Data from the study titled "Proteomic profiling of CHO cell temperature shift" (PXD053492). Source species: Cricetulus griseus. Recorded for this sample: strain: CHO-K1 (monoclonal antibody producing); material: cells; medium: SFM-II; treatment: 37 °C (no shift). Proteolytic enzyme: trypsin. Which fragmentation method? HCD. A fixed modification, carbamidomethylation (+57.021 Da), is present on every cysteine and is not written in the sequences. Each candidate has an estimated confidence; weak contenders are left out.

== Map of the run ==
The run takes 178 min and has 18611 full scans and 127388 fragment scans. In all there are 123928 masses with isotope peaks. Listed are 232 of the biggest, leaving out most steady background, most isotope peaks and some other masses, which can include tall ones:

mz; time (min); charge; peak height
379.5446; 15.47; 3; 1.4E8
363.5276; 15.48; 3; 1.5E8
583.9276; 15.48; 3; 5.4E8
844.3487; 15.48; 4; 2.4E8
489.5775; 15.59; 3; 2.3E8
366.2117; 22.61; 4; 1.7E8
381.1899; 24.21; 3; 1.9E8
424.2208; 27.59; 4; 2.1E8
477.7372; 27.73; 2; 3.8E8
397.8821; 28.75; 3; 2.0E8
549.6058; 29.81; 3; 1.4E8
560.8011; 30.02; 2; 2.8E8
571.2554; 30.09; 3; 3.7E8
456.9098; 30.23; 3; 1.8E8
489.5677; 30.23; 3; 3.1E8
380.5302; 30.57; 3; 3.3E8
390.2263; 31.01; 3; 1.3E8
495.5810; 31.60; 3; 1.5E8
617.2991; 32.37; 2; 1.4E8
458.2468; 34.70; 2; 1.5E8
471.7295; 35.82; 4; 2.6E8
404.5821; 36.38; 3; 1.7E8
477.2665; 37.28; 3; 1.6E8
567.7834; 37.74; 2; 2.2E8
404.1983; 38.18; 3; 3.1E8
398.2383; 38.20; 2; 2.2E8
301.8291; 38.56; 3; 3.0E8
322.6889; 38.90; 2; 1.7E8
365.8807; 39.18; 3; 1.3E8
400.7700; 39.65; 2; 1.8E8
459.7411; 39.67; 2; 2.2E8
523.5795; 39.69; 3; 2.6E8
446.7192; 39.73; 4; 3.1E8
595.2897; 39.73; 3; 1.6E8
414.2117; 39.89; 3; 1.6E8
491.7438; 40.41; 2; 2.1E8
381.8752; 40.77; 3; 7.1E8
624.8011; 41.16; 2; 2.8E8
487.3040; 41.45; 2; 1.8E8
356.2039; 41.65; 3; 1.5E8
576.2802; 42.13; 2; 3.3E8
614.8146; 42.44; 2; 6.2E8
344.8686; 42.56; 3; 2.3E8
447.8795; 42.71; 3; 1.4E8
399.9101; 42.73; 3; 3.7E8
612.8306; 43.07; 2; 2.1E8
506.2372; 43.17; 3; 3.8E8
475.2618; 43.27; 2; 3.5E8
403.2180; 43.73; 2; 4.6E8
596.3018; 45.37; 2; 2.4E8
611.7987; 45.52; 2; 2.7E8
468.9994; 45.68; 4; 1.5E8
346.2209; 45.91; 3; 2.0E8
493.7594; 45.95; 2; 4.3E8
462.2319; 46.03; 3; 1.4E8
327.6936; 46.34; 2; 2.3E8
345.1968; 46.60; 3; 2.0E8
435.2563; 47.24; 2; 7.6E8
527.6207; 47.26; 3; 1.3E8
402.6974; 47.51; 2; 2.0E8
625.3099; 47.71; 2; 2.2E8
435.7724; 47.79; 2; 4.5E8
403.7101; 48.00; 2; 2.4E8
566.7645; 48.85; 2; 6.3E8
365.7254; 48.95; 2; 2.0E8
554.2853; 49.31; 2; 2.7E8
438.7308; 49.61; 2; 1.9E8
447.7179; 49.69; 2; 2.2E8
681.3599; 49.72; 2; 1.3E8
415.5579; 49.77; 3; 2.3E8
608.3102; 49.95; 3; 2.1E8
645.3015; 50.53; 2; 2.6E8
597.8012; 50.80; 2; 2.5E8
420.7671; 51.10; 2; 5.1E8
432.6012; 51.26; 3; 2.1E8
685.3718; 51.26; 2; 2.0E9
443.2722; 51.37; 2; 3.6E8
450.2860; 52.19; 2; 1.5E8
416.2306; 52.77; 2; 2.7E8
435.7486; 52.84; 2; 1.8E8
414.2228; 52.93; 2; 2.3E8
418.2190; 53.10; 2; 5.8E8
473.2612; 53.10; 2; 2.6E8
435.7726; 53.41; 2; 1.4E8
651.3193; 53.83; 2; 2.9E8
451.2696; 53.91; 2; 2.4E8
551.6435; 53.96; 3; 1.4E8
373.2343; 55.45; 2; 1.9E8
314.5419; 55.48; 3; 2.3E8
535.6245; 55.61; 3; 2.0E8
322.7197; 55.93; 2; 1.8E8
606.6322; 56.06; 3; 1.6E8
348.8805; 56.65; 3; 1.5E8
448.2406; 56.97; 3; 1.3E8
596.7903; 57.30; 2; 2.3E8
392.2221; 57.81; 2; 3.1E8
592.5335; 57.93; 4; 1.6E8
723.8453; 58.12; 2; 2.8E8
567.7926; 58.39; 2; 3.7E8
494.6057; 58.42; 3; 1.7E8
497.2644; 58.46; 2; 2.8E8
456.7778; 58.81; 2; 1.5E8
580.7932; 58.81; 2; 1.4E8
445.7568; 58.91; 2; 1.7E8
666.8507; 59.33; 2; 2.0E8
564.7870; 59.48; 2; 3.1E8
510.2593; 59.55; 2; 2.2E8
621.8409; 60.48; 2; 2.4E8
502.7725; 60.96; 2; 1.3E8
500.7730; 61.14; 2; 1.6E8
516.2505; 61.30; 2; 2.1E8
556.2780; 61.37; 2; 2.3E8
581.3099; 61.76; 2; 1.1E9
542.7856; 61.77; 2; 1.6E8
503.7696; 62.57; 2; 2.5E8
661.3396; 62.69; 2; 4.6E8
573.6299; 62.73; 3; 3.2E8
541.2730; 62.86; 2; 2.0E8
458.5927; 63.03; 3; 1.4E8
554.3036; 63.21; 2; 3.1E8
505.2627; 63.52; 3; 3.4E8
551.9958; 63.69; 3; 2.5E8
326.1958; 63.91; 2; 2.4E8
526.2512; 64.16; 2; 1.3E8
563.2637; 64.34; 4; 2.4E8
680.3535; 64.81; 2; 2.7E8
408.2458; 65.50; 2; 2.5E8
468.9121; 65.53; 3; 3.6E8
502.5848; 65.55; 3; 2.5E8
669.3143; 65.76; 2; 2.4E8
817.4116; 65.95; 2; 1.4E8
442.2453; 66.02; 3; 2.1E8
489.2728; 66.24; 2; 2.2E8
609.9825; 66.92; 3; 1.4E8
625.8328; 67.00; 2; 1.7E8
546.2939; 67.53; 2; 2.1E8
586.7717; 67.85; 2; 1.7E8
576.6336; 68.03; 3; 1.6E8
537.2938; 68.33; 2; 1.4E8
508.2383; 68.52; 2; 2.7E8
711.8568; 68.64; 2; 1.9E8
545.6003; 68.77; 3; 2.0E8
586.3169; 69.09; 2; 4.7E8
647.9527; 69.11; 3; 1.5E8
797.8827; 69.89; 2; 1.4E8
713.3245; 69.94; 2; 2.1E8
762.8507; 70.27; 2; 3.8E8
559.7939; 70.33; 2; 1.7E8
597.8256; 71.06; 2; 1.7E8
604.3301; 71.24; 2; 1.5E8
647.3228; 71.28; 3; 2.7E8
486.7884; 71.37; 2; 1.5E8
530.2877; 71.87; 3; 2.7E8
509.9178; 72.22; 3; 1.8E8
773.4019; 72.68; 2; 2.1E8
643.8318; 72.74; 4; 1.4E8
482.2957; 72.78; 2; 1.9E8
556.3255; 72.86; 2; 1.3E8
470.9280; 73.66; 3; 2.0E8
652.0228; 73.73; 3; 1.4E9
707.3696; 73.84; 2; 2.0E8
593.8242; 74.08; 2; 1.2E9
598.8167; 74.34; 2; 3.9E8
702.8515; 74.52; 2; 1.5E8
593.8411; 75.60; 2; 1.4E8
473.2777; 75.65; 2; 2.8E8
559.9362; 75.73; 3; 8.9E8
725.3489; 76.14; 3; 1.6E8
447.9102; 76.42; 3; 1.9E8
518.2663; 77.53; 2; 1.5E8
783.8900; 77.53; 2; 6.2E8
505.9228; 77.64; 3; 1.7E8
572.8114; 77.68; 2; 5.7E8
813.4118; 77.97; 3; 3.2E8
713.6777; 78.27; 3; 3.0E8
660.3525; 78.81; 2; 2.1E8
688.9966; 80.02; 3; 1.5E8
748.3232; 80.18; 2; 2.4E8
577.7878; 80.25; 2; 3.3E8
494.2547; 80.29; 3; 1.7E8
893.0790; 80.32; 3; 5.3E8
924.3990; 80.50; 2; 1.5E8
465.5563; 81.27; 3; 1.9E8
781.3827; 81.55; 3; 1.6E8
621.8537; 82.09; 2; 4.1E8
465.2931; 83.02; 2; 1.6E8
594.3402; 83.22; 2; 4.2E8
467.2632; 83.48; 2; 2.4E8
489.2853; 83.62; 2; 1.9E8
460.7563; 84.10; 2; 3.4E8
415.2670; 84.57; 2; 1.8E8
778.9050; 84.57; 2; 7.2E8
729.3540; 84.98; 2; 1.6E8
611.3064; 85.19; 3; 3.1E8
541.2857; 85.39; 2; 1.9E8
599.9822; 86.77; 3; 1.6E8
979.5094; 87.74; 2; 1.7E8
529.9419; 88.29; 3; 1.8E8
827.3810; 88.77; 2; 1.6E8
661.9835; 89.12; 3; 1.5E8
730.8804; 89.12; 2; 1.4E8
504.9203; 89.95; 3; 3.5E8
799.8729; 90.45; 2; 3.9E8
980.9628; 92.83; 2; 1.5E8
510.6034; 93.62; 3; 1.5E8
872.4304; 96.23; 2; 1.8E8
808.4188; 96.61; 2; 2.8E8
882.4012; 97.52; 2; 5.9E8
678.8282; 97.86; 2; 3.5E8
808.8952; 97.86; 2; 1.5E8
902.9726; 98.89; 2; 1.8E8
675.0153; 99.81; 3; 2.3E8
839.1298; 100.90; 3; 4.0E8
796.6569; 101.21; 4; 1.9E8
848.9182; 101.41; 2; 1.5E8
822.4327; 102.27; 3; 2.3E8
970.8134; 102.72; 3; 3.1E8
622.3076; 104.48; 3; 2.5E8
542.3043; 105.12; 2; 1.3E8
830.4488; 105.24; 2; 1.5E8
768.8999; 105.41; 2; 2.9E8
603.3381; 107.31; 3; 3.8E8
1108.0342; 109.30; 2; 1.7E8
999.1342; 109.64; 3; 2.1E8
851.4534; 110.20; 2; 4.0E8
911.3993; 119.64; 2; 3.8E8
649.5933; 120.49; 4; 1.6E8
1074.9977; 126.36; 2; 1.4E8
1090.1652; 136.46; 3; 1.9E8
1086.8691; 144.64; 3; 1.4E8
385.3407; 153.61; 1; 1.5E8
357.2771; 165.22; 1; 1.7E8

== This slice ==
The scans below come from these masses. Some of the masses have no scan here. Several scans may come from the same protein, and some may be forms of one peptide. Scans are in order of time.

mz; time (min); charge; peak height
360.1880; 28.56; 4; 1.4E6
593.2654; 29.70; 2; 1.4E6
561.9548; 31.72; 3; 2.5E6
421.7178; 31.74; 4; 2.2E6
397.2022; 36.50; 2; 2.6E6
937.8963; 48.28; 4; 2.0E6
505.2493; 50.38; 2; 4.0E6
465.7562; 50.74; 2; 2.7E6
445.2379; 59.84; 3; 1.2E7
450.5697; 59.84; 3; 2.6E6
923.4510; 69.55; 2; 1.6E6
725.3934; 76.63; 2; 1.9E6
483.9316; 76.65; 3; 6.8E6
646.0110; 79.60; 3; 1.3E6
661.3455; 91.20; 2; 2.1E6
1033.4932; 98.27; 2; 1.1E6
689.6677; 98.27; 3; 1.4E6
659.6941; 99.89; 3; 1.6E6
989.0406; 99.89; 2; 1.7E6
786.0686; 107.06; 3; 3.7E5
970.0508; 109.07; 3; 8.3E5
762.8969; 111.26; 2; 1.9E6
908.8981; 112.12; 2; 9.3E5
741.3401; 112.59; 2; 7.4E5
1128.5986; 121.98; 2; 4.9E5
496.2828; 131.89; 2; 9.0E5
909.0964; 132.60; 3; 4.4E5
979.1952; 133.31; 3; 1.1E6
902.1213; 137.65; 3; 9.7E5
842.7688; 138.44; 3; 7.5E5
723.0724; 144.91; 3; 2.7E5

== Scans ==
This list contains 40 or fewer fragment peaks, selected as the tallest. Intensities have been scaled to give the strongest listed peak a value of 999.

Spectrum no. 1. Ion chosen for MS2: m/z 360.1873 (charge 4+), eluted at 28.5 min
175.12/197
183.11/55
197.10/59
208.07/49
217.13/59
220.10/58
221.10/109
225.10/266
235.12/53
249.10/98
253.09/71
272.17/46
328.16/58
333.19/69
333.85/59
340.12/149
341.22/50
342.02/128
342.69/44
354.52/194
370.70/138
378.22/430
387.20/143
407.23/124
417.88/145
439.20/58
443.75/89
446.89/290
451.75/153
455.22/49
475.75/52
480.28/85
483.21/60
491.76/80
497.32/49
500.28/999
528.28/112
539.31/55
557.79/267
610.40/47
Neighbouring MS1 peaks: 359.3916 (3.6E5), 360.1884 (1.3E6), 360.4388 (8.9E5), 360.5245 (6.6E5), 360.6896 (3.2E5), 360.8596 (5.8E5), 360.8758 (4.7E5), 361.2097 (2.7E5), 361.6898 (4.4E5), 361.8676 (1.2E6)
Fragment annotation: 175.12 [y1 +R] | 272.17 [y2 +P] | 378.22 [y6++] | 451.75 [y7++ +F] | 500.28 [y8++ +P] | 333.85 [y8+++] | 557.79 [y9++ +D] | 417.88 [y10+++ +H] | 446.89 [y11+++ +S] | 439.20 [b4] | 220.10 [b4++] | 539.31 [y4-NH3] | 491.76 [y8-NH3++] | 197.10 [int SH-CO] | 225.10 [int SH] | 253.09 [int HD] | 328.16 [int AQQ] | 340.12 [int SHD]
Putative peptide: VSHDPFAQQRPR - 99%

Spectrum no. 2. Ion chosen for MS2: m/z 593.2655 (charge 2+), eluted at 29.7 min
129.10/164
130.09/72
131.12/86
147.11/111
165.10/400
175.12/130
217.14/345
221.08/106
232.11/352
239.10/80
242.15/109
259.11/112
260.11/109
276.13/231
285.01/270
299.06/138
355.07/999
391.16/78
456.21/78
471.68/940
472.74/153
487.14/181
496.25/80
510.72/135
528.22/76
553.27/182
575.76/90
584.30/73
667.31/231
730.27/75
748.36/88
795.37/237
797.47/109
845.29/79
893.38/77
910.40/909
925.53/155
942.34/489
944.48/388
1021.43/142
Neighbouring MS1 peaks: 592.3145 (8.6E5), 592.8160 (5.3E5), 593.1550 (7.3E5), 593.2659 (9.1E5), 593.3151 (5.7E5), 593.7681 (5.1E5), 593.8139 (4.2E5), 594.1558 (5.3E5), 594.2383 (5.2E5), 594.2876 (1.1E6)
Fragment annotation: 175.12 [y1 +R] | 496.25 [y4 +GYT] | 553.27 [y5 +G] | 667.31 [y6 +N] | 795.37 [y7 +Q] | 910.40 [y8 +D] | 276.13 [b2 +FQ] | 391.16 [b3 +D] | 893.38 [y8-NH3] | 1021.43 [y9-NH3] | 510.72 [y9-H2O++] | 259.11 [b2-NH3]
Putative peptide: FQDQNGGYTR - 99%

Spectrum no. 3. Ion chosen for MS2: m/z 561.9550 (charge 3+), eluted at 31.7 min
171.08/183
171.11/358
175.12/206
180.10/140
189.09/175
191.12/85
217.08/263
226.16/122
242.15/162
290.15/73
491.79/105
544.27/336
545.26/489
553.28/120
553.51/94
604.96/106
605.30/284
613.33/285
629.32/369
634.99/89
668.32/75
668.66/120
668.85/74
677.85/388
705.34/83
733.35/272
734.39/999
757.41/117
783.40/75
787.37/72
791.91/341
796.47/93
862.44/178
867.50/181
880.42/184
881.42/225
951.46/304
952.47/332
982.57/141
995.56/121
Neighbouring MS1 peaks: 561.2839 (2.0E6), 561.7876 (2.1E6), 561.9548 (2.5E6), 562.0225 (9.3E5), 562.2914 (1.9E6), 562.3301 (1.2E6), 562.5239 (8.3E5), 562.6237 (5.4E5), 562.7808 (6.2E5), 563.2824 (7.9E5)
Fragment annotation: 175.12 [y1 +R] | 290.15 [y2 +D] | 629.32 [y5 +PIE] | 757.41 [y6 +K] | 982.57 [y8 +PK] | 491.79 [y8++] | 613.33 [y10++ +EN] | 677.85 [y11++ +E] | 734.39 [y12++ +L] | 791.91 [y13++ +D] | 217.08 [b2 +TD] | 867.50 [y7-H2O] | 668.85 [y11-H2O++] | 783.40 [y13-NH3++] | 189.09 [a2] | 226.16 [int PK]
Putative peptide: TDLEENPKKPIEDR - 99%
Probably mixed in: AVAFQNSQTR, 2+, precursor 561.29. Ions: 171.11 [b2] | 242.15 [b3] | 605.30 [y5] | 733.35 [y6] | 880.42 [y7] | 951.46 [y8]

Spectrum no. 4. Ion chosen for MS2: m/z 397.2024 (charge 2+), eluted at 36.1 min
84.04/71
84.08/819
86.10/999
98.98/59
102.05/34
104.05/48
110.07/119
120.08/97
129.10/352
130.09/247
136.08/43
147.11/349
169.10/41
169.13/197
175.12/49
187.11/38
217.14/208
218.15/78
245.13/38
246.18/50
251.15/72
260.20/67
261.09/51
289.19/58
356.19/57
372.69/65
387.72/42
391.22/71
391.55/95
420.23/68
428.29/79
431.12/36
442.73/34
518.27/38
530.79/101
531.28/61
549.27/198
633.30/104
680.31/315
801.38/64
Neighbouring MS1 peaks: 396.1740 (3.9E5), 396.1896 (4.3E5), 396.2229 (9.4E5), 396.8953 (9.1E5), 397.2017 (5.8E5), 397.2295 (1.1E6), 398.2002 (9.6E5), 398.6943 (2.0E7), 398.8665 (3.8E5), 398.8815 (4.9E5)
Fragment annotation: 147.11 [y1 +K] | 218.15 [y2 +A] | 289.19 [y3 +A] | 420.23 [y4 +M] | 549.27 [y5 +E] | 680.31 [y6 +M] | 245.13 [b2 +IM] | 129.10 [y1-H2O] | 130.09 [y1-NH3] | 217.14 [a2] | 261.09 [int ME] | 84.04 [imm. E-H2O] | 84.08 [imm. K-NH3] | 86.10 [imm. L/I] | 102.05 [imm. E] | 104.05 [imm. M]
Putative peptide: IMEMAAK - 90%

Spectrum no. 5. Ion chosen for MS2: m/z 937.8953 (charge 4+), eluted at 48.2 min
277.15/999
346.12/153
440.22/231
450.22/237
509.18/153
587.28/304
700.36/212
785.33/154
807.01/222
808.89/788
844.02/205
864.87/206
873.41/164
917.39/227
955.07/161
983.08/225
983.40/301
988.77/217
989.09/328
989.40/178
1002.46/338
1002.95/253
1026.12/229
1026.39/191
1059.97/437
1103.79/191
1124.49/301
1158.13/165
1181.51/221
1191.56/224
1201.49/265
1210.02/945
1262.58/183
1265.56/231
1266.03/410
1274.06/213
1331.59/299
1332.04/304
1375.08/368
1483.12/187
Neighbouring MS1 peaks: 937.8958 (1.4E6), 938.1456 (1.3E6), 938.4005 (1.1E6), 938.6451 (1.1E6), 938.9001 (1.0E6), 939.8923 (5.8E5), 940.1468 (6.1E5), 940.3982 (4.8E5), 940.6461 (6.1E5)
Fragment annotation: 450.22 [y4] | 587.28 [y5 +H] | 700.36 [y6 +L] | 1191.56 [y11] | 1262.58 [y12 +A] | 808.89 [y15++ +PKE] | 873.41 [y16++ +E] | 1002.46 [y18++ +EE] | 1059.97 [y19++ +D] | 1124.49 [y20++ +E] | 1181.51 [y21++ +N] | 1210.02 [y22++ +G] | 807.01 [y22+++] | 1274.06 [y23++ +Q] | 1331.59 [y24++ +D] | 1375.08 [y25++ +S] | 955.07 [y26+++ +N] | 988.77 [y27+++ +T] | 1103.79 [y30+++ +SEE] | 1158.13 [y31+++ +Y] | 277.15 [b2 +IY] | 440.22 [b3 +Y] | 785.33 [b6 +SEE] | 1201.49 [b32+++] | 1265.56 [y23-NH3++] | 983.40 [b8-NH3] | 346.12 [int SEE]
Putative peptide: IYYSEETNSDQGNEDEEEPKEASSSTELHSSEK - 99%

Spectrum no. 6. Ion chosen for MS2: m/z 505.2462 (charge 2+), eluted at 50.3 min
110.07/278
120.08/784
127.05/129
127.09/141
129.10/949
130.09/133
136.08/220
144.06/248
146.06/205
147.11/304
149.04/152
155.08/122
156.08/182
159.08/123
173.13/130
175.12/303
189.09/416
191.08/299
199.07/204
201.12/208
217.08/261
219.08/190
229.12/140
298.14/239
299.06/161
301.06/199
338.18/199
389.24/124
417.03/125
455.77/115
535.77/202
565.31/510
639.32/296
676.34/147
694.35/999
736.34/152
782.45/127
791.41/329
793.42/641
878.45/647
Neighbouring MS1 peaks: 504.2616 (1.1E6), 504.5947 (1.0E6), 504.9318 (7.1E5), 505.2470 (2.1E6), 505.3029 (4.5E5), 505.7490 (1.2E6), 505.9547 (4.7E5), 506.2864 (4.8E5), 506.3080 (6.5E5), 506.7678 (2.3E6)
Fragment annotation: 175.12 [y1 +R] | 338.18 [y2 +Y] | 565.31 [y4 +NI] | 694.35 [y5 +E] | 793.42 [y6 +V] | 217.08 [b2 +DT] | 676.34 [y5-H2O] | 199.07 [b2-H2O] | 298.14 [b3-H2O] | 189.09 [a2] | 136.08 [imm. Y]
Putative peptide: DTVENIYR - 90%; else MSSSDLLEK - 10%

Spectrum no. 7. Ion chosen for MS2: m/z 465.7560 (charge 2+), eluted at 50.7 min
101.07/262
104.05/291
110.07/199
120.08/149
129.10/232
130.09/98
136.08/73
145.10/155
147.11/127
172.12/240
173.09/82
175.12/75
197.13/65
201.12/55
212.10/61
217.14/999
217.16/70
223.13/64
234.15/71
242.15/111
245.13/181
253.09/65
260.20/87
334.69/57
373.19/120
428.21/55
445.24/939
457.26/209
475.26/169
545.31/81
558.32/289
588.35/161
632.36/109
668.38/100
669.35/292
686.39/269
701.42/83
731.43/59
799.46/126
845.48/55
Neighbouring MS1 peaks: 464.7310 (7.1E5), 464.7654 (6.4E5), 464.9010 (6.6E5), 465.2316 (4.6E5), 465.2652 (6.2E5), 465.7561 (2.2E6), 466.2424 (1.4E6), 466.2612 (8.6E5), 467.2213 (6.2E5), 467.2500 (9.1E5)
Fragment annotation: 147.11 [y1 +K] | 234.15 [y2 +S] | 445.24 [y4 +PN] | 223.13 [y4++] | 558.32 [y5 +I] | 686.39 [y6 +Q] | 799.46 [y7 +L] | 245.13 [b2 +ML] | 373.19 [b3 +Q] | 129.10 [y1-H2O] | 130.09 [y1-NH3] | 428.21 [y4-NH3] | 668.38 [y6-H2O] | 669.35 [y6-NH3] | 334.69 [y6-H2O++] | 217.14 [a2] | 212.10 [int PN] | 242.15 [int LQ] | 101.07 [imm. Q] | 104.05 [imm. M]
Putative peptide: MLQIPNSK - 99%

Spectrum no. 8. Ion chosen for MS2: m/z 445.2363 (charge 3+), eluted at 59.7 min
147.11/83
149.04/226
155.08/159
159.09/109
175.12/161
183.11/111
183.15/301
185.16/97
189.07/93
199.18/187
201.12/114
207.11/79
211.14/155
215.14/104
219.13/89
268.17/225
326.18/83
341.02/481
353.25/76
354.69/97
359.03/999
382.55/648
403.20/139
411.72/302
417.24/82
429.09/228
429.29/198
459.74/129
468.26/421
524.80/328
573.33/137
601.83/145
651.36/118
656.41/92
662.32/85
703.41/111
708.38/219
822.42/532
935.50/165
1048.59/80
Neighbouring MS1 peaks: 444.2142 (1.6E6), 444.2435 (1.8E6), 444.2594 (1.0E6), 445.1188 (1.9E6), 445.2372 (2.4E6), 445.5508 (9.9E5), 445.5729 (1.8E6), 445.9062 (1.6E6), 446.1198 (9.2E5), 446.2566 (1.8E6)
Fragment annotation: 175.12 [y1 +R] | 417.24 [y3 +LE] | 651.36 [y5 +PH] | 326.18 [y5++] | 708.38 [y6 +G] | 354.69 [y6++] | 822.42 [y7 +N] | 411.72 [y7++] | 935.50 [y8 +I] | 468.26 [y8++] | 1048.59 [y9 +L] | 524.80 [y9++] | 573.33 [y10++ +P] | 382.55 [y10+++] | 601.83 [y11++ +G] | 189.07 [b2 +MG] | 403.20 [y7-NH3++] | 459.74 [y8-NH3++] | 268.17 [int GPL]
Putative peptide: MGPLINGPHLER - 99%

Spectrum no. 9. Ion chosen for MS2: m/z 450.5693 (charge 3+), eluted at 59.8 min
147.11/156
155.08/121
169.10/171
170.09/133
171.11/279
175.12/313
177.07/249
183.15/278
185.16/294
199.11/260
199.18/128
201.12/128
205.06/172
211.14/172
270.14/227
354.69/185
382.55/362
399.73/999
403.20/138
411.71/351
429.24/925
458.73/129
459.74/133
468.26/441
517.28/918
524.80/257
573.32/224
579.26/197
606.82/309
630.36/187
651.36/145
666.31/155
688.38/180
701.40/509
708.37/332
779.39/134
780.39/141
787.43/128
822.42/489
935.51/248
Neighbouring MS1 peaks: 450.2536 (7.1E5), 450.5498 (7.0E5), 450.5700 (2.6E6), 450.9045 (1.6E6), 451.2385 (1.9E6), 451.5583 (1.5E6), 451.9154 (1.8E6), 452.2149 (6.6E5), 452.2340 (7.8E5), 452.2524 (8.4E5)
Compared with scan 8, the neutral mass is about 16.00 Da heavier. Recurring here: scan 8's y6++, y7, y7++, y8, y8++, y9++, y10++ and y10+++. Moved by the same mass: scan 8's b2 to 205.06.
Fragment annotation: 175.12 [y1 +R] | 651.36 [y5] | 708.37 [y6 +G] | 354.69 [y6++] | 822.42 [y7 +N] | 411.71 [y7++] | 935.51 [y8 +I] | 468.26 [y8++] | 524.80 [y9++ +L] | 573.32 [y10++ +P] | 382.55 [y10+++] | 205.06 [b2 +M(+15.99)G] | 403.20 [y7-NH3++] | 459.74 [y8-NH3++] | 177.07 [a2] | 429.24 [precursor-CH4SO+++]
Putative peptide: M(+15.99)GPLINGPHLER - 99%

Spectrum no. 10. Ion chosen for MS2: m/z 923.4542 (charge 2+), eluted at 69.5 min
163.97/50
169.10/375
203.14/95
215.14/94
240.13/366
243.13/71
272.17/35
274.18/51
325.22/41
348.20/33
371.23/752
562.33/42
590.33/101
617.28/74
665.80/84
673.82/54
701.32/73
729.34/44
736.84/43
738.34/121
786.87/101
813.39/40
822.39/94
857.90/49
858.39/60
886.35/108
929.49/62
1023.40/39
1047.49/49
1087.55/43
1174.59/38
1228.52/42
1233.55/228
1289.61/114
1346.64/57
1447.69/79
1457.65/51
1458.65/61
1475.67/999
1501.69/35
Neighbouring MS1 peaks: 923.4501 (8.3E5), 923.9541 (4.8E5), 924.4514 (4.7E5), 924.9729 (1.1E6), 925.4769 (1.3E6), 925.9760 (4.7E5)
Fragment annotation: 203.14 [y2 +AI] | 274.18 [y3 +A] | 371.23 [y4 +P] | 243.13 [b2 +LE] | 590.33 [b5 +PLH] | 929.49 [b8 +PNQ] | 1087.55 [b10 +GT] | 1174.59 [b11 +S] | 1289.61 [b12 +D] | 1346.64 [b13 +G] | 673.82 [b13++] | 1475.67 [b14 +E] | 738.34 [b14++] | 786.87 [b15++ +P] | 822.39 [b16++ +A] | 857.90 [b17++ +A] | 858.39 [y17-NH3++] | 1457.65 [b14-H2O] | 1458.65 [b14-NH3] | 729.34 [b14-H2O++] | 813.39 [b16-H2O++] | 215.14 [a2] | 562.33 [a5] | 169.10 [int PA] | 240.13 [int PAA] | 348.20 [int PLH]
Putative peptide: LEPLHPNQGTSDGEPAAI - 99%

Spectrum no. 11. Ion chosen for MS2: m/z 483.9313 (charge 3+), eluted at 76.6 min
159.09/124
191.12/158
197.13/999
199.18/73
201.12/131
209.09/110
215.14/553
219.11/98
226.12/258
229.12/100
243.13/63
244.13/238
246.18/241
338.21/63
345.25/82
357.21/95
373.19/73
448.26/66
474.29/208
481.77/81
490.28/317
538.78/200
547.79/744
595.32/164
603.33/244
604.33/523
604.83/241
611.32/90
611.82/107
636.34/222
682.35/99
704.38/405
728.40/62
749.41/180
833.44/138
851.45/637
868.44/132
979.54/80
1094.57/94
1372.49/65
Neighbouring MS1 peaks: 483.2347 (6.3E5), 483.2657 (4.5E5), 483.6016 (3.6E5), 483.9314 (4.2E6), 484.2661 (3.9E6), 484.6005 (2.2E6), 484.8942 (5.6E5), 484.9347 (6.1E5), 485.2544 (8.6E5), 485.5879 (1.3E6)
Fragment annotation: 246.18 [y2 +VK] | 345.25 [y3 +V] | 474.29 [y4 +E] | 603.33 [y5 +E] | 704.38 [y6 +T] | 851.45 [y7 +F] | 979.54 [y8 +K] | 490.28 [y8++] | 1094.57 [y9 +D] | 547.79 [y9++] | 604.33 [y10++ +I] | 243.13 [b2 +EI] | 833.44 [y7-H2O] | 481.77 [y8-NH3++] | 538.78 [y9-H2O++] | 595.32 [y10-H2O++] | 338.21 [b3-H2O] | 728.40 [b6-H2O] | 215.14 [a2] | 201.12 [int ID-CO] | 229.12 [int ID] | 244.13 [int DK] | 357.21 [int IDK]
Putative peptide: EIIDKFTEEVVK - 99%

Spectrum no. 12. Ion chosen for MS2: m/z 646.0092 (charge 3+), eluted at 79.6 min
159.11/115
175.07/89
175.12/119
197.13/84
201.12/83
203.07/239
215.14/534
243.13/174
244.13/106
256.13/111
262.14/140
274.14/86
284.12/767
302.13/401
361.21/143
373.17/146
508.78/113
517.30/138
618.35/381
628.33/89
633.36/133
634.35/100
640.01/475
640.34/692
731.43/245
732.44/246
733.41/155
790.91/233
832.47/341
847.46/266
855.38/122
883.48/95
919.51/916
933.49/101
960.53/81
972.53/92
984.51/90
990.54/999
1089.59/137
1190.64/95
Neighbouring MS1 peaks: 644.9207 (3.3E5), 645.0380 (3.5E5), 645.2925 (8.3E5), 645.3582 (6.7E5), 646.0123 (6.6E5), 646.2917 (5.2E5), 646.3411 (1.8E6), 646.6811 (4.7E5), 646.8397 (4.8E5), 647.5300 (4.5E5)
Against scan 11, this peptide measures about 486.23 Da heavier. Recurring here: that scan's b2. Shifted by that mass, divided by the ion's charge: that scan's y4 to 960.53 (y8 here), y9++ to 790.91 (y13++ here).
Fragment annotation: 633.36 [y5] | 732.44 [y6 +V] | 960.53 [y8 +EV] | 1089.59 [y9 +E] | 1190.64 [y10 +T] | 733.41 [y12++ +KF] | 790.91 [y13++ +D] | 243.13 [b2 +EI] | 847.46 [b7] | 244.13 [y4-H2O++] | 215.14 [a2] | 640.01 [precursor-H2O+++] | 640.34 [precursor-NH3+++]
Putative peptide: EIIDKFTEEVVKQTEK - 99%
Probably mixed in: DSVASTITGVVDK, 2+, precursor 646.34. Ions: 203.07 [b2] | 262.14 [y2] | 302.13 [b3] | 361.21 [y3] | 373.17 [b4] | 517.30 [y5] | 618.35 [y6] | 731.43 [y7]

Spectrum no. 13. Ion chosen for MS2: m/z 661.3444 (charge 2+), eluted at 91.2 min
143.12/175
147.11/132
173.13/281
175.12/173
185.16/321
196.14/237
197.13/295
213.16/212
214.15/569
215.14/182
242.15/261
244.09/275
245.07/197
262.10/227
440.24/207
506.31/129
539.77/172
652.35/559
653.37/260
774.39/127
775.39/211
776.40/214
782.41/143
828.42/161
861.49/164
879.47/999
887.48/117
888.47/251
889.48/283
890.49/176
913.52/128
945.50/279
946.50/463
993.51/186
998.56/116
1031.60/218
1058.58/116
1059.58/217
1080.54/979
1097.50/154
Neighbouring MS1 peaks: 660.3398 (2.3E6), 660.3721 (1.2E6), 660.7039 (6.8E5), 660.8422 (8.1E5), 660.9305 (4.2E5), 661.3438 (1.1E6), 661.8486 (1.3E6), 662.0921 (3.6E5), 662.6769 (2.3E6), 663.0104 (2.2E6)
Fragment annotation: 175.12 [y1 +R] | 506.31 [y4 +AFL] | 653.37 [y5 +F] | 782.41 [y6 +E] | 879.47 [y7 +P] | 440.24 [y7++] | 993.51 [y8 +N] | 1080.54 [y9 +S] | 242.15 [b2 +QI] | 214.15 [a2] | 652.35 [precursor-H2O++]
Putative peptide: QISNPEFAFLR - 99%

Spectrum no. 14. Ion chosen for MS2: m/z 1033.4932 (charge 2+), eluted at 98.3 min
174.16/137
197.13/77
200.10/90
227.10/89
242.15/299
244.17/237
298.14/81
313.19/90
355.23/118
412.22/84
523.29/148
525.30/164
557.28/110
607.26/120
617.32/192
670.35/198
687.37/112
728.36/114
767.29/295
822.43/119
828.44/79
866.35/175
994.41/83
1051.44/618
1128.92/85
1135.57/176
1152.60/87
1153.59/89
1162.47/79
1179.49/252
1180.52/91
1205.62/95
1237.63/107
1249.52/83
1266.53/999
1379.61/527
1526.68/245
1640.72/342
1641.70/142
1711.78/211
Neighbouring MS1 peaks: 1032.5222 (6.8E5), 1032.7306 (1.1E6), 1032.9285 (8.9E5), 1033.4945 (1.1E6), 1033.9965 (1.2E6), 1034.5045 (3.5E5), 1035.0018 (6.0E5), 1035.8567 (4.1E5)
Fragment annotation: 607.26 [y5] | 767.29 [y6 +C] | 866.35 [y7 +V] | 994.41 [y8 +Q] | 1051.44 [y9 +G] | 1179.49 [y10 +Q] | 1266.53 [y11 +S] | 1379.61 [y12 +L] | 1526.68 [y13 +F] | 1640.72 [y14 +N] | 242.15 [b3 +GAL] | 355.23 [b4 +L] | 1162.47 [y10-NH3] | 523.29 [b6-NH3] | 670.35 [b7-NH3]
Putative peptide: GALLANFLSQGQVCCNGTR - 99%

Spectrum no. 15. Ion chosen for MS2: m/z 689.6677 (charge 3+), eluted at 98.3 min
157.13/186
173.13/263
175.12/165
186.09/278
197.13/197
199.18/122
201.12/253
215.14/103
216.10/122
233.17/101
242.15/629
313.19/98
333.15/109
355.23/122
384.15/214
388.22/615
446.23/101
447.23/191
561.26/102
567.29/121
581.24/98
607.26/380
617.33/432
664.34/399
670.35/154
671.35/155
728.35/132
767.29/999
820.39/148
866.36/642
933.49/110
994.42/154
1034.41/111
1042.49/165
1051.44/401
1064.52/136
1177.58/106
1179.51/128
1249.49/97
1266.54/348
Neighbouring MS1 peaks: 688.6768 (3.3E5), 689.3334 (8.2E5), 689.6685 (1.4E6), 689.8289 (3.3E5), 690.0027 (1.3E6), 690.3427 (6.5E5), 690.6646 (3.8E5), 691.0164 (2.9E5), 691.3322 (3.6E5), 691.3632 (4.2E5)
Fragment annotation: 175.12 [y1 +R] | 447.23 [y4 +NGT] | 607.26 [y5 +C] | 767.29 [y6 +C] | 384.15 [y6++] | 866.36 [y7 +V] | 994.42 [y8 +Q] | 1051.44 [y9 +G] | 1179.51 [y10 +Q] | 1266.54 [y11 +S] | 242.15 [b3 +GAL] | 355.23 [b4 +L] | 1034.41 [y9-NH3] | 581.24 [y10-H2O++] | 1249.49 [y11-NH3] | 670.35 [b7-NH3] | 173.13 [int LS-CO] | 186.09 [int AN] | 201.12 [int LS] | 216.10 [int SQ]
Putative peptide: GALLANFLSQGQVCCNGTR at M+1 - 98%

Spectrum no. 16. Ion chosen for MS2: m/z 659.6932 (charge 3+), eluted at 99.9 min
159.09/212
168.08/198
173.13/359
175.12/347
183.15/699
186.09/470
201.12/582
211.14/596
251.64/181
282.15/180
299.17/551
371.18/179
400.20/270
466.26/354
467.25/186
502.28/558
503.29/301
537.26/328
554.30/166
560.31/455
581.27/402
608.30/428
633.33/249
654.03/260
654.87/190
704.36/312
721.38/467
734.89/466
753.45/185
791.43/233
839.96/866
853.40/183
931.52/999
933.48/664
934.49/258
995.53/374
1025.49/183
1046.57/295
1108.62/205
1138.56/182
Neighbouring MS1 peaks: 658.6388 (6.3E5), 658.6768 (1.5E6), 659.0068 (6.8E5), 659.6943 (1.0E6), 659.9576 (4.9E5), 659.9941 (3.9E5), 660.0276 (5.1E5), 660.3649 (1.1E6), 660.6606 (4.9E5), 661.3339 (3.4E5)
Fragment annotation: 175.12 [y1 +R] | 503.29 [y5] | 995.53 [y9] | 1108.62 [y10 +I] | 654.87 [y12++ +SL] | 734.89 [y13++ +C] | 791.43 [y14++ +L] | 839.96 [y15++ +P] | 560.31 [y15+++] | 186.09 [b2 +QG] | 299.17 [b3 +I] | 168.08 [b2-H2O] | 282.15 [b3-NH3] | 371.18 [int PLC]
Putative peptide: QGIPLCSLINQHLSGLAR - 99%

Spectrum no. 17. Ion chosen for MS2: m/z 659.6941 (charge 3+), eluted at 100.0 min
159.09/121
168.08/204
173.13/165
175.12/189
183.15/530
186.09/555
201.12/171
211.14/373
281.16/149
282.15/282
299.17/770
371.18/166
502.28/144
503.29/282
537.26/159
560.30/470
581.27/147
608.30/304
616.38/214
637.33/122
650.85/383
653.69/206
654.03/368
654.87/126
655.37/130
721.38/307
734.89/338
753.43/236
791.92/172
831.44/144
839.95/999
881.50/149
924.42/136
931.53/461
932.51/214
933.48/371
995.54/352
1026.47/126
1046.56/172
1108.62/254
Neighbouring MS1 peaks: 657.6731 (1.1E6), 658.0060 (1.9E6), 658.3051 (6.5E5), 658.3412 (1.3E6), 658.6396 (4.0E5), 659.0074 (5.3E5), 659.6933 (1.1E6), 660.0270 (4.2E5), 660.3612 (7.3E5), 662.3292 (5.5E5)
Same precursor as scan 16 and at about the same time. The peaks in common include that scan's y1, y5, y9, y10, y12++, y13++, y15++ and y15+++.
Fragment annotation: 175.12 [y1 +R] | 503.29 [y5] | 616.38 [y6 +L] | 753.43 [y7 +H] | 881.50 [y8 +Q] | 995.54 [y9 +N] | 1108.62 [y10 +I] | 654.87 [y12++ +SL] | 734.89 [y13++ +C] | 839.95 [y15++ +PL] | 560.30 [y15+++] | 186.09 [b2 +QG] | 299.17 [b3 +I] | 831.44 [y15-NH3++] | 168.08 [b2-H2O] | 281.16 [b3-H2O] | 282.15 [b3-NH3] | 653.69 [precursor-H2O+++] | 654.03 [precursor-NH3+++] | 173.13 [int SL-CO] | 183.15 [int IP-CO] | 201.12 [int SL] | 211.14 [int IP] | 371.18 [int PLC] | 655.37 [y12++ M+1]
Putative peptide: QGIPLCSLINQHLSGLAR - 99%

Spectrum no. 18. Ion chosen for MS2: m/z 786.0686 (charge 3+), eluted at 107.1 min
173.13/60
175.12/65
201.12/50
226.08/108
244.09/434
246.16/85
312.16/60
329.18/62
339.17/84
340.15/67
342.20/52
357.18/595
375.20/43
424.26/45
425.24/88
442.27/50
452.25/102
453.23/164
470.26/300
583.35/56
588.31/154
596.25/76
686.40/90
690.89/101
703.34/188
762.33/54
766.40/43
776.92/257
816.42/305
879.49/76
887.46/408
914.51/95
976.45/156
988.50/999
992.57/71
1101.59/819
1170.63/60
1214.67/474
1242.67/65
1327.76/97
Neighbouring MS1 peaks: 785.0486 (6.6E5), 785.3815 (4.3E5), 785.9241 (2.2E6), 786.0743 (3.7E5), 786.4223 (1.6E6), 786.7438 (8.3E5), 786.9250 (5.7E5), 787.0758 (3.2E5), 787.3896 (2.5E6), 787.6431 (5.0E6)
Fragment annotation: 175.12 [y1 +R] | 686.40 [y6] | 914.51 [y8 +EV] | 1170.63 [y11 +GQA] | 690.89 [y13++ +PL] | 596.25 [b5] | 976.45 [b9] | 762.33 [b7-H2O]
Putative peptide: (+42.01)-MDHVAPSPVPLGQAEVAQALQR - 90%

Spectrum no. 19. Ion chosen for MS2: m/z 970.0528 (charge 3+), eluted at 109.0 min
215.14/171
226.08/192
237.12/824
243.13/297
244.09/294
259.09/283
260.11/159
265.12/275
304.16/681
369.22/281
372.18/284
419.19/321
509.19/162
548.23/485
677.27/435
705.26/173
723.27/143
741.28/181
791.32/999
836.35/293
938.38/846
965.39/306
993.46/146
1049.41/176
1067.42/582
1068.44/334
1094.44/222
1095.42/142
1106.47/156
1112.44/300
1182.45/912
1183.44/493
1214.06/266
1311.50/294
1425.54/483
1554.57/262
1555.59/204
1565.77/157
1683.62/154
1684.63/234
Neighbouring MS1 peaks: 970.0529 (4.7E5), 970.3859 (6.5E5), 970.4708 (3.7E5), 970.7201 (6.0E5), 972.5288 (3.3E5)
Fragment annotation: 304.16 [y2 +ER] | 419.19 [y3 +D] | 548.23 [y4 +E] | 677.27 [y5 +E] | 791.32 [y6 +N] | 938.38 [y7 +F] | 1067.42 [y8 +E] | 1182.45 [y9 +D] | 1311.50 [y10 +E] | 1425.54 [y11 +N] | 1554.57 [y12 +E] | 1683.62 [y13 +E] | 265.12 [b2 +TY] | 509.19 [b4 +ED] | 741.28 [b6 +MT] | 1112.44 [b9 +LEE] | 1049.41 [y8-H2O] | 723.27 [b6-H2O] | 836.35 [b7-H2O] | 965.39 [b8-H2O] | 1094.44 [b9-H2O] | 237.12 [a2] | 215.14 [int TL] | 226.08 [int EN-H2O] | 243.13 [int LE] | 244.09 [int EN] | 259.09 [int EE] | 372.18 [int LEE] | 1684.63 [y13 M+1]
Putative peptide: TYEDMTLEELEENEDEFNEEDER - 99%

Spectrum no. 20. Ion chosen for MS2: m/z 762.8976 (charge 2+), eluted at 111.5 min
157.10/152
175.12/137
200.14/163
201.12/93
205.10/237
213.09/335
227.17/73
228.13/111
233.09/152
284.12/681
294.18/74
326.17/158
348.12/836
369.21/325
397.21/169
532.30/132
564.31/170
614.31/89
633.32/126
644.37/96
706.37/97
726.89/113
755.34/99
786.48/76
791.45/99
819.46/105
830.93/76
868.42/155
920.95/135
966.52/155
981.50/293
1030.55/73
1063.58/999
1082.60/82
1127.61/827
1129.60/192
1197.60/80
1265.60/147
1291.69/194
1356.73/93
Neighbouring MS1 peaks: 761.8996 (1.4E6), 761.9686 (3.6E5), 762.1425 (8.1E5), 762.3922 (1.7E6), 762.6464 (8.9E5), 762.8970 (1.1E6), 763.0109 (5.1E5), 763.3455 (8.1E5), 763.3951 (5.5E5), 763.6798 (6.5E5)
Fragment annotation: 175.12 [y1 +R] | 706.37 [y6] | 819.46 [y7 +L] | 966.52 [y8 +F] | 1063.58 [y9 +P] | 532.30 [y9++] | 1291.69 [y11 +DL] | 233.09 [b2 +TM] | 348.12 [b3 +D] | 205.10 [a2] | 326.17 [int DLP]
Putative peptide: TMDLPFLETSTLR at M+1 - 90%

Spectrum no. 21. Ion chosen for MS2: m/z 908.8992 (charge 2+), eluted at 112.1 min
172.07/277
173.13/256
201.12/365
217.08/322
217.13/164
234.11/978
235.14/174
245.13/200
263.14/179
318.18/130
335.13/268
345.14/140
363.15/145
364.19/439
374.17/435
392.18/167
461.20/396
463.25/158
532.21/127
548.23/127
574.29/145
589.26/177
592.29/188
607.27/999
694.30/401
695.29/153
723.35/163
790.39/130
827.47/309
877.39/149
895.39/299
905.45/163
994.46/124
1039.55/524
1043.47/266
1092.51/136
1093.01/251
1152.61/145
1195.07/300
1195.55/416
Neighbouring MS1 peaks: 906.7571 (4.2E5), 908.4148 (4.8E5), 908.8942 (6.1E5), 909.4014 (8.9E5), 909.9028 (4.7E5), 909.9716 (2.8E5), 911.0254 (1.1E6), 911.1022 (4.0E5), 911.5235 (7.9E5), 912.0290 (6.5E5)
Fragment annotation: 234.11 [y2 +SQ] | 363.15 [y3 +E] | 607.27 [y5 +PF] | 694.30 [y6 +S] | 201.12 [b2 +TV] | 364.19 [b3 +Y] | 463.25 [b4 +V] | 592.29 [b5 +E] | 723.35 [b6 +M] | 895.39 [b8 +GD] | 994.46 [b9 +V] | 217.08 [y2-NH3] | 345.14 [y3-H2O] | 589.26 [y5-H2O] | 574.29 [b5-H2O] | 877.39 [b8-H2O] | 173.13 [a2] | 217.13 [int PF-CO] | 235.14 [int VY-CO] | 245.13 [int PF] | 263.14 [int VY] | 374.17 [int PFE] | 392.18 [int YVE] | 461.20 [int ESPF]
Putative peptide: TVYVEMGDVESPFESQ - 99%

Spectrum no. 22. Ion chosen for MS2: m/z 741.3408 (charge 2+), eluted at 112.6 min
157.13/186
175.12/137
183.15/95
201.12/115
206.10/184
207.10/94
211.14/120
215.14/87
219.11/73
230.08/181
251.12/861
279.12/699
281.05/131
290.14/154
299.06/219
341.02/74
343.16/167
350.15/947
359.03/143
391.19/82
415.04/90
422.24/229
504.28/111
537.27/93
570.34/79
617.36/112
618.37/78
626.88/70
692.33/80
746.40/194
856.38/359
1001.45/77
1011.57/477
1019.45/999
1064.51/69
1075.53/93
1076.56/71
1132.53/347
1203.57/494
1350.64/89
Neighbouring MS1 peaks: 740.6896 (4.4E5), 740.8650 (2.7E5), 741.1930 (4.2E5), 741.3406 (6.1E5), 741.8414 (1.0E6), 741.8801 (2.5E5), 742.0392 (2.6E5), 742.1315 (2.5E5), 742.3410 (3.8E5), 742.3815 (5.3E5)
Fragment annotation: 422.24 [y4] | 537.27 [y5 +D] | 856.38 [y8 +DGF] | 1019.45 [y9 +Y] | 1132.53 [y10 +I] | 1203.57 [y11 +A] | 1350.64 [y12 +F] | 279.12 [b2 +MF] | 350.15 [b3 +A] | 201.12 [y2-NH3] | 251.12 [a2] | 219.11 [int FA]
Putative peptide: MFAIYDGFDGFAK - 99%

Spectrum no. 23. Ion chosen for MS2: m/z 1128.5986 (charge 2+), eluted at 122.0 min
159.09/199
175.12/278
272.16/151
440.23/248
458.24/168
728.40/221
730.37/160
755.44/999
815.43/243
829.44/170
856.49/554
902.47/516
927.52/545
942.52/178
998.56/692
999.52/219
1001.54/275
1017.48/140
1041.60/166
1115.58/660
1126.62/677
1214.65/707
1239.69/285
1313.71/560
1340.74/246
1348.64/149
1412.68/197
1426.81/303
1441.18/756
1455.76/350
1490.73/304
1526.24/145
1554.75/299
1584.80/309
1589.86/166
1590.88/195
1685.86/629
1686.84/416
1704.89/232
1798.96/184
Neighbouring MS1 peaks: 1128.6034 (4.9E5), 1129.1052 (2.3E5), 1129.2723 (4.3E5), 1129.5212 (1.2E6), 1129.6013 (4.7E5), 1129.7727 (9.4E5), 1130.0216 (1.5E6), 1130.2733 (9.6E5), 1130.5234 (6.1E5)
Fragment annotation: 175.12 [y1 +R] | 755.44 [y6] | 856.49 [y7 +T] | 927.52 [y8 +A] | 998.56 [y9 +A] | 1126.62 [y10 +Q] | 1239.69 [y11 +L] | 1340.74 [y12 +T] | 1455.76 [y13 +D] | 728.40 [y13++] | 1584.80 [y14 +E] | 1685.86 [y15 +T] | 1798.96 [y16 +L] | 272.16 [b3 +GLT] | 458.24 [b4 +W] | 1017.48 [b9] | 440.23 [b4-H2O] | 159.09 [imm. W]
Putative peptide: GLTWLTEDTLQAATPLQIER - 99%
Probably mixed in: VLGPLADYLVVNVSSPNTAGLR, 2+, precursor 1128.12. Ions: 815.43 [y8] | 829.44 [b8] | 902.47 [y9] | 1041.60 [b10] | 1115.58 [y11] | 1214.65 [y12] | 1313.71 [y13] | 1589.86 [y15] | 1704.89 [y16]

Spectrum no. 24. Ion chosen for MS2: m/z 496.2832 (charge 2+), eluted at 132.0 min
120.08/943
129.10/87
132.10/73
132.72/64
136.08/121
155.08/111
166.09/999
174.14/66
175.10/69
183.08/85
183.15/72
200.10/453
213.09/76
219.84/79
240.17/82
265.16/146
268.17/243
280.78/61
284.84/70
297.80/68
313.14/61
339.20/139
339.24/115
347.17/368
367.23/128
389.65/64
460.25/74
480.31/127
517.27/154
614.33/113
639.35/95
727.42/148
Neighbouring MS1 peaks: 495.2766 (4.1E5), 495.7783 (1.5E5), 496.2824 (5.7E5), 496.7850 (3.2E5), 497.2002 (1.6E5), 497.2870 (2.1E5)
Fragment annotation: 166.09 [y1 +F] | 265.16 [y2 +V] | 200.10 [b2 +AQ] | 347.17 [b3 +F] | 460.25 [b4 +I] | 517.27 [b5 +G] | 614.33 [b6 +P] | 727.42 [b7 +L] | 183.08 [b2-NH3] | 155.08 [int GP] | 268.17 [int IGP] | 367.23 [int GPLV] | 120.08 [imm. F]
Putative peptide: AQFIGPLVF - 99%

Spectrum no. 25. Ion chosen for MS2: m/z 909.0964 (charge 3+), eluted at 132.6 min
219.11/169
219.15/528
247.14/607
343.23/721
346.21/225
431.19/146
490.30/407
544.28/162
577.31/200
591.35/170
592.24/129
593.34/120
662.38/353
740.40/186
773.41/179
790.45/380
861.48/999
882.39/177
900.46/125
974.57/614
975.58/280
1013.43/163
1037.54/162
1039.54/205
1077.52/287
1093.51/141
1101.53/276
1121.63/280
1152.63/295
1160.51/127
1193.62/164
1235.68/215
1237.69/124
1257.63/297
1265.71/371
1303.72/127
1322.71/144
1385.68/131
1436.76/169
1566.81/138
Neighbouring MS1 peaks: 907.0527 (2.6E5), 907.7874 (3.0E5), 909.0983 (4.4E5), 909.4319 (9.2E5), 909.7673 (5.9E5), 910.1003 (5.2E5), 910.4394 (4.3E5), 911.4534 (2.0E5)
Fragment annotation: 343.23 [y3 +PVK] | 490.30 [y4 +F] | 591.35 [y5 +T] | 662.38 [y6 +A] | 790.45 [y7 +Q] | 861.48 [y8 +A] | 974.57 [y9 +L] | 1121.63 [y10 +F] | 1235.68 [y11 +N] | 247.14 [b2 +FV] | 346.21 [b3 +V] | 882.39 [b7] | 1013.43 [b8 +M] | 773.41 [y7-NH3] | 219.15 [a2]
Putative peptide: FVVYEEDMFSDQNFLAQATFPVK - 99%

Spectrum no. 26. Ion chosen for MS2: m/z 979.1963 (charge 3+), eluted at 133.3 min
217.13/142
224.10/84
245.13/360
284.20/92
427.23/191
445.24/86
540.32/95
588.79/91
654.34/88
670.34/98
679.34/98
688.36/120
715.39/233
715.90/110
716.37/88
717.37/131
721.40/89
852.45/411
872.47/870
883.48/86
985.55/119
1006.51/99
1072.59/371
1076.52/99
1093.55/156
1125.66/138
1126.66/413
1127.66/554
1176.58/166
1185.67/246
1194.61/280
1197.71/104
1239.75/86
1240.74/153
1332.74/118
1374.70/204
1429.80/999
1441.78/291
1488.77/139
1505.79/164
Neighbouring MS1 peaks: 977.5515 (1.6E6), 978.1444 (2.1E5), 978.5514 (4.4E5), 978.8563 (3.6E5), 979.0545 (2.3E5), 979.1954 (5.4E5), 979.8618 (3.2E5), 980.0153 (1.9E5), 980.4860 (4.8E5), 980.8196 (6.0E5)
Fragment annotation: 872.47 [y8] | 985.55 [y9 +L] | 1072.59 [y10 +S] | 1185.67 [y11 +I] | 1332.74 [y12 +F] | 1429.80 [y13 +P] | 852.45 [b8] | 1006.51 [b10 +PG] | 1093.55 [b11 +S] | 1194.61 [b12 +T] | 1505.79 [b15 +PTI] | 1076.52 [b11-NH3] | 1176.58 [b12-H2O] | 1374.70 [b14-H2O] | 1488.77 [b15-NH3] | 217.13 [int PF-CO] | 245.13 [int PF] | 445.24 [int PFIS]
Putative peptide: TPVPETNLPGSTPTIPFISLPLADESIK at M+1 - 90%

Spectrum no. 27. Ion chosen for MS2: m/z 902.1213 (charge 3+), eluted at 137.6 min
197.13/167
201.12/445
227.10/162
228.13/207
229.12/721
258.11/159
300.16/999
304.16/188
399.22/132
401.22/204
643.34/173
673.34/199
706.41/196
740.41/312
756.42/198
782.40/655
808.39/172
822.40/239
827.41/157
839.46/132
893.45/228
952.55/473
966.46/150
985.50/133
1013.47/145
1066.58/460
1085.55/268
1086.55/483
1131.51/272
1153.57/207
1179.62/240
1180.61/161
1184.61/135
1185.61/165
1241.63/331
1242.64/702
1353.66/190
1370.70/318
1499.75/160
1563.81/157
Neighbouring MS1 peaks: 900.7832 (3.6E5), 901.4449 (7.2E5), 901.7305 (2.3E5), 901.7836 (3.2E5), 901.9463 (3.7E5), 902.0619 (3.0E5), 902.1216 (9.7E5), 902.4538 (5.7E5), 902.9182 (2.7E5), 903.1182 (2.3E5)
Fragment annotation: 304.16 [y2 +ER] | 401.22 [y3 +P] | 643.34 [y5 +LE] | 756.42 [y6 +I] | 952.55 [y8 +PV] | 1066.58 [y9 +N]
Putative peptide: QLWFPSNYVEEMINPVILEPER at M+1 - 75%

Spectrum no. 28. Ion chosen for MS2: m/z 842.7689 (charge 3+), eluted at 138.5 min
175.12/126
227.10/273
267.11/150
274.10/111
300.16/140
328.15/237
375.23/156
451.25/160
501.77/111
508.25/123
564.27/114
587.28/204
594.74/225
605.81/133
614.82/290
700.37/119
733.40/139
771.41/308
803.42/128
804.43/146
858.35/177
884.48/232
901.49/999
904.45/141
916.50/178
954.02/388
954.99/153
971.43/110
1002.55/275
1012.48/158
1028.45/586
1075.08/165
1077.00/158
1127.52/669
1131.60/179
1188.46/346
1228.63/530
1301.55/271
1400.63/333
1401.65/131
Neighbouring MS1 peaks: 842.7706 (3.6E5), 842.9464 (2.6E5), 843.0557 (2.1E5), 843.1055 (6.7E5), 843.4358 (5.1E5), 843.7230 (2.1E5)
Fragment annotation: 175.12 [y1 +R] | 375.23 [y3 +SL] | 733.40 [y6 +CVV] | 804.43 [y7 +A] | 901.49 [y8 +P] | 451.25 [y8++] | 1002.55 [y9 +T] | 501.77 [y9++] | 1131.60 [y10 +E] | 1228.63 [y11 +P] | 614.82 [y11++] | 587.28 [b6] | 700.37 [b7 +I] | 771.41 [b8 +A] | 884.48 [b9 +L] | 605.81 [y11-H2O++] | 227.10 [int PE] | 300.16 [int VEA] | 328.15 [int PET]
Putative peptide: MGVEAVIALLEGDPETPACVVSLR - 99%

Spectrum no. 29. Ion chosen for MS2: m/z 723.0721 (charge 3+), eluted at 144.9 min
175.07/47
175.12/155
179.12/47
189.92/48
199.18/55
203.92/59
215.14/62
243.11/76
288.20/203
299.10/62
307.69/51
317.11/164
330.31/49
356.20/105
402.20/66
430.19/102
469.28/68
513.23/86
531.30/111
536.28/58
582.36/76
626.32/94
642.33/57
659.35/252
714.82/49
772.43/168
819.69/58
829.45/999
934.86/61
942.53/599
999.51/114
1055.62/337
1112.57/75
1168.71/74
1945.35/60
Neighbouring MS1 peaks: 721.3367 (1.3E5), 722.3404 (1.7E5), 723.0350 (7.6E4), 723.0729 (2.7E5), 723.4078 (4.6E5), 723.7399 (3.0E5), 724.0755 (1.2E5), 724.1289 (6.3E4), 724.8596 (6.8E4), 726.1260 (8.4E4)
Fragment annotation: 175.12 [y1 +R] | 288.20 [y2 +L] | 531.30 [y4 +QD] | 659.35 [y5 +Q] | 772.43 [y6 +L] | 829.45 [y7 +G] | 942.53 [y8 +L] | 1055.62 [y9 +L] | 1168.71 [y10 +L] | 317.11 [b3 +DSN] | 430.19 [b4 +L] | 999.51 [b9] | 299.10 [b3-H2O] | 513.23 [b5-H2O] | 626.32 [b6-H2O] | 175.07 [a2] | 402.20 [a4] | 215.14 [int LT] | 243.11 [int NQ] | 356.20 [int LNQ] | 469.28 [int LLNQ]
Putative peptide: DSNLTLLNQLLLGLQQDLR - 99%

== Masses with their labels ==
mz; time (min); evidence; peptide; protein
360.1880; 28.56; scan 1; VSHDPFAQQRPR; Ripk1
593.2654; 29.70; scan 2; FQDQNGGYTR; Mrpl17
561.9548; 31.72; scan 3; TDLEENPKKPIEDR; Pdcl3
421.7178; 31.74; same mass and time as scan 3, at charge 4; TDLEENPKKPIEDR; Pdcl3
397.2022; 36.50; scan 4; IMEMAAK; Aldh9a1
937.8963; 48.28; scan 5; IYYSEETNSDQGNEDEEEPKEASSSTELHSSEK; Plcg1
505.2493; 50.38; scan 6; DTVENIYR; Lamina-associated polypeptide 2, isoforms beta/delta/epsilon/gamma (A0A061ILB0)
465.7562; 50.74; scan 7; MLQIPNSK; Mrpl17
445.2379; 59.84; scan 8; MGPLINGPHLER; Aldh9a1
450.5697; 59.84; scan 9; M(+15.99)GPLINGPHLER; Aldh9a1
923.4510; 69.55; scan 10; LEPLHPNQGTSDGEPAAI; Pfkp
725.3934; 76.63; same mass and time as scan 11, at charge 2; EIIDKFTEEVVK; Aldh9a1
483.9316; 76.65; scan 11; EIIDKFTEEVVK; Aldh9a1
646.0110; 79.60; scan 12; EIIDKFTEEVVKQTEK; Aldh9a1
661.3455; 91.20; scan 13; QISNPEFAFLR; Plcg1
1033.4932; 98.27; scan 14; GALLANFLSQGQVCCNGTR; Aldh9a1
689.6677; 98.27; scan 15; GALLANFLSQGQVCCNGTR at M+1; Aldh9a1
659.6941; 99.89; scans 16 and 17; QGIPLCSLINQHLSGLAR; Pdcl3
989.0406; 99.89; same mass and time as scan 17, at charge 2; QGIPLCSLINQHLSGLAR; Pdcl3
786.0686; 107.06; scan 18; (+42.01)-MDHVAPSPVPLGQAEVAQALQR; Thoc6
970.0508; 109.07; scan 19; TYEDMTLEELEENEDEFNEEDER; Pdcl3
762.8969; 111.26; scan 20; TMDLPFLETSTLR at M+1; Plcg1
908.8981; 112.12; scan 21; TVYVEMGDVESPFESQ; Aldh9a1
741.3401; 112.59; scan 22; MFAIYDGFDGFAK; Pfkp
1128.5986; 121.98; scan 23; GLTWLTEDTLQAATPLQIER; Plcg1
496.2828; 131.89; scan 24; AQFIGPLVF; Pdcl3
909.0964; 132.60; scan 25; FVVYEEDMFSDQNFLAQATFPVK; Plcg1
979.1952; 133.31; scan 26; TPVPETNLPGSTPTIPFISLPLADESIK at M+1; Ripk1
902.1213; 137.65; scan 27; QLWFPSNYVEEMINPVILEPER at M+1 (uncertain); Plcg1, if the peptide is right
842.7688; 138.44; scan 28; MGVEAVIALLEGDPETPACVVSLR; Pfkp
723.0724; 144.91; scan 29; DSNLTLLNQLLLGLQQDLR; Mrpl17

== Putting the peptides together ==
- Scans 1 and 26: 2 peptides of Receptor-interacting serine/threonine-protein kinase 1 (Ripk1, A0A8C2QHS8). These scans cover residues 412-423 and 493-520 of its 659 residues.
- Scans 2, 7 and 29: 3 peptides of Large ribosomal subunit protein bL17m (Mrpl17, G3IDE2). These scans cover residues 97-114 and 140-158 of its 176 residues.
- Scans 3, 16, 17, 19 and 24: 4 peptides of Phosducin-like protein 3 (Pdcl3, G3HHK4). These scans cover residues 49-71, 124-141, 178-186 and 208-221 of its 241 residues.
- Scans 4, 8, 9, 11, 12, 14, 15 and 21: 6 peptides of 4-trimethylaminobutyraldehyde dehydrogenase (Aldh9a1, A0A8C2N043). These scans cover residues 264-270, 299-317, 323-338, 351-362 and 506-521 of its 521 residues.
- Scans 5, 13, 20, 23 and 25: 5 peptides of 1-phosphatidylinositol 4,5-bisphosphate phosphodiesterase gamma (Plcg1, A0A9J7K9A8). These scans cover residues 136-155, 227-239, 518-550 and 1149-1182 of its 1320 residues. Scan 27 may belong here too.
- Scans 10, 22 and 28: 3 peptides of ATP-dependent 6-phosphofructokinase (Pfkp, G3GR86). These scans cover residues 325-348, 443-455 and 776-793 of its 793 residues.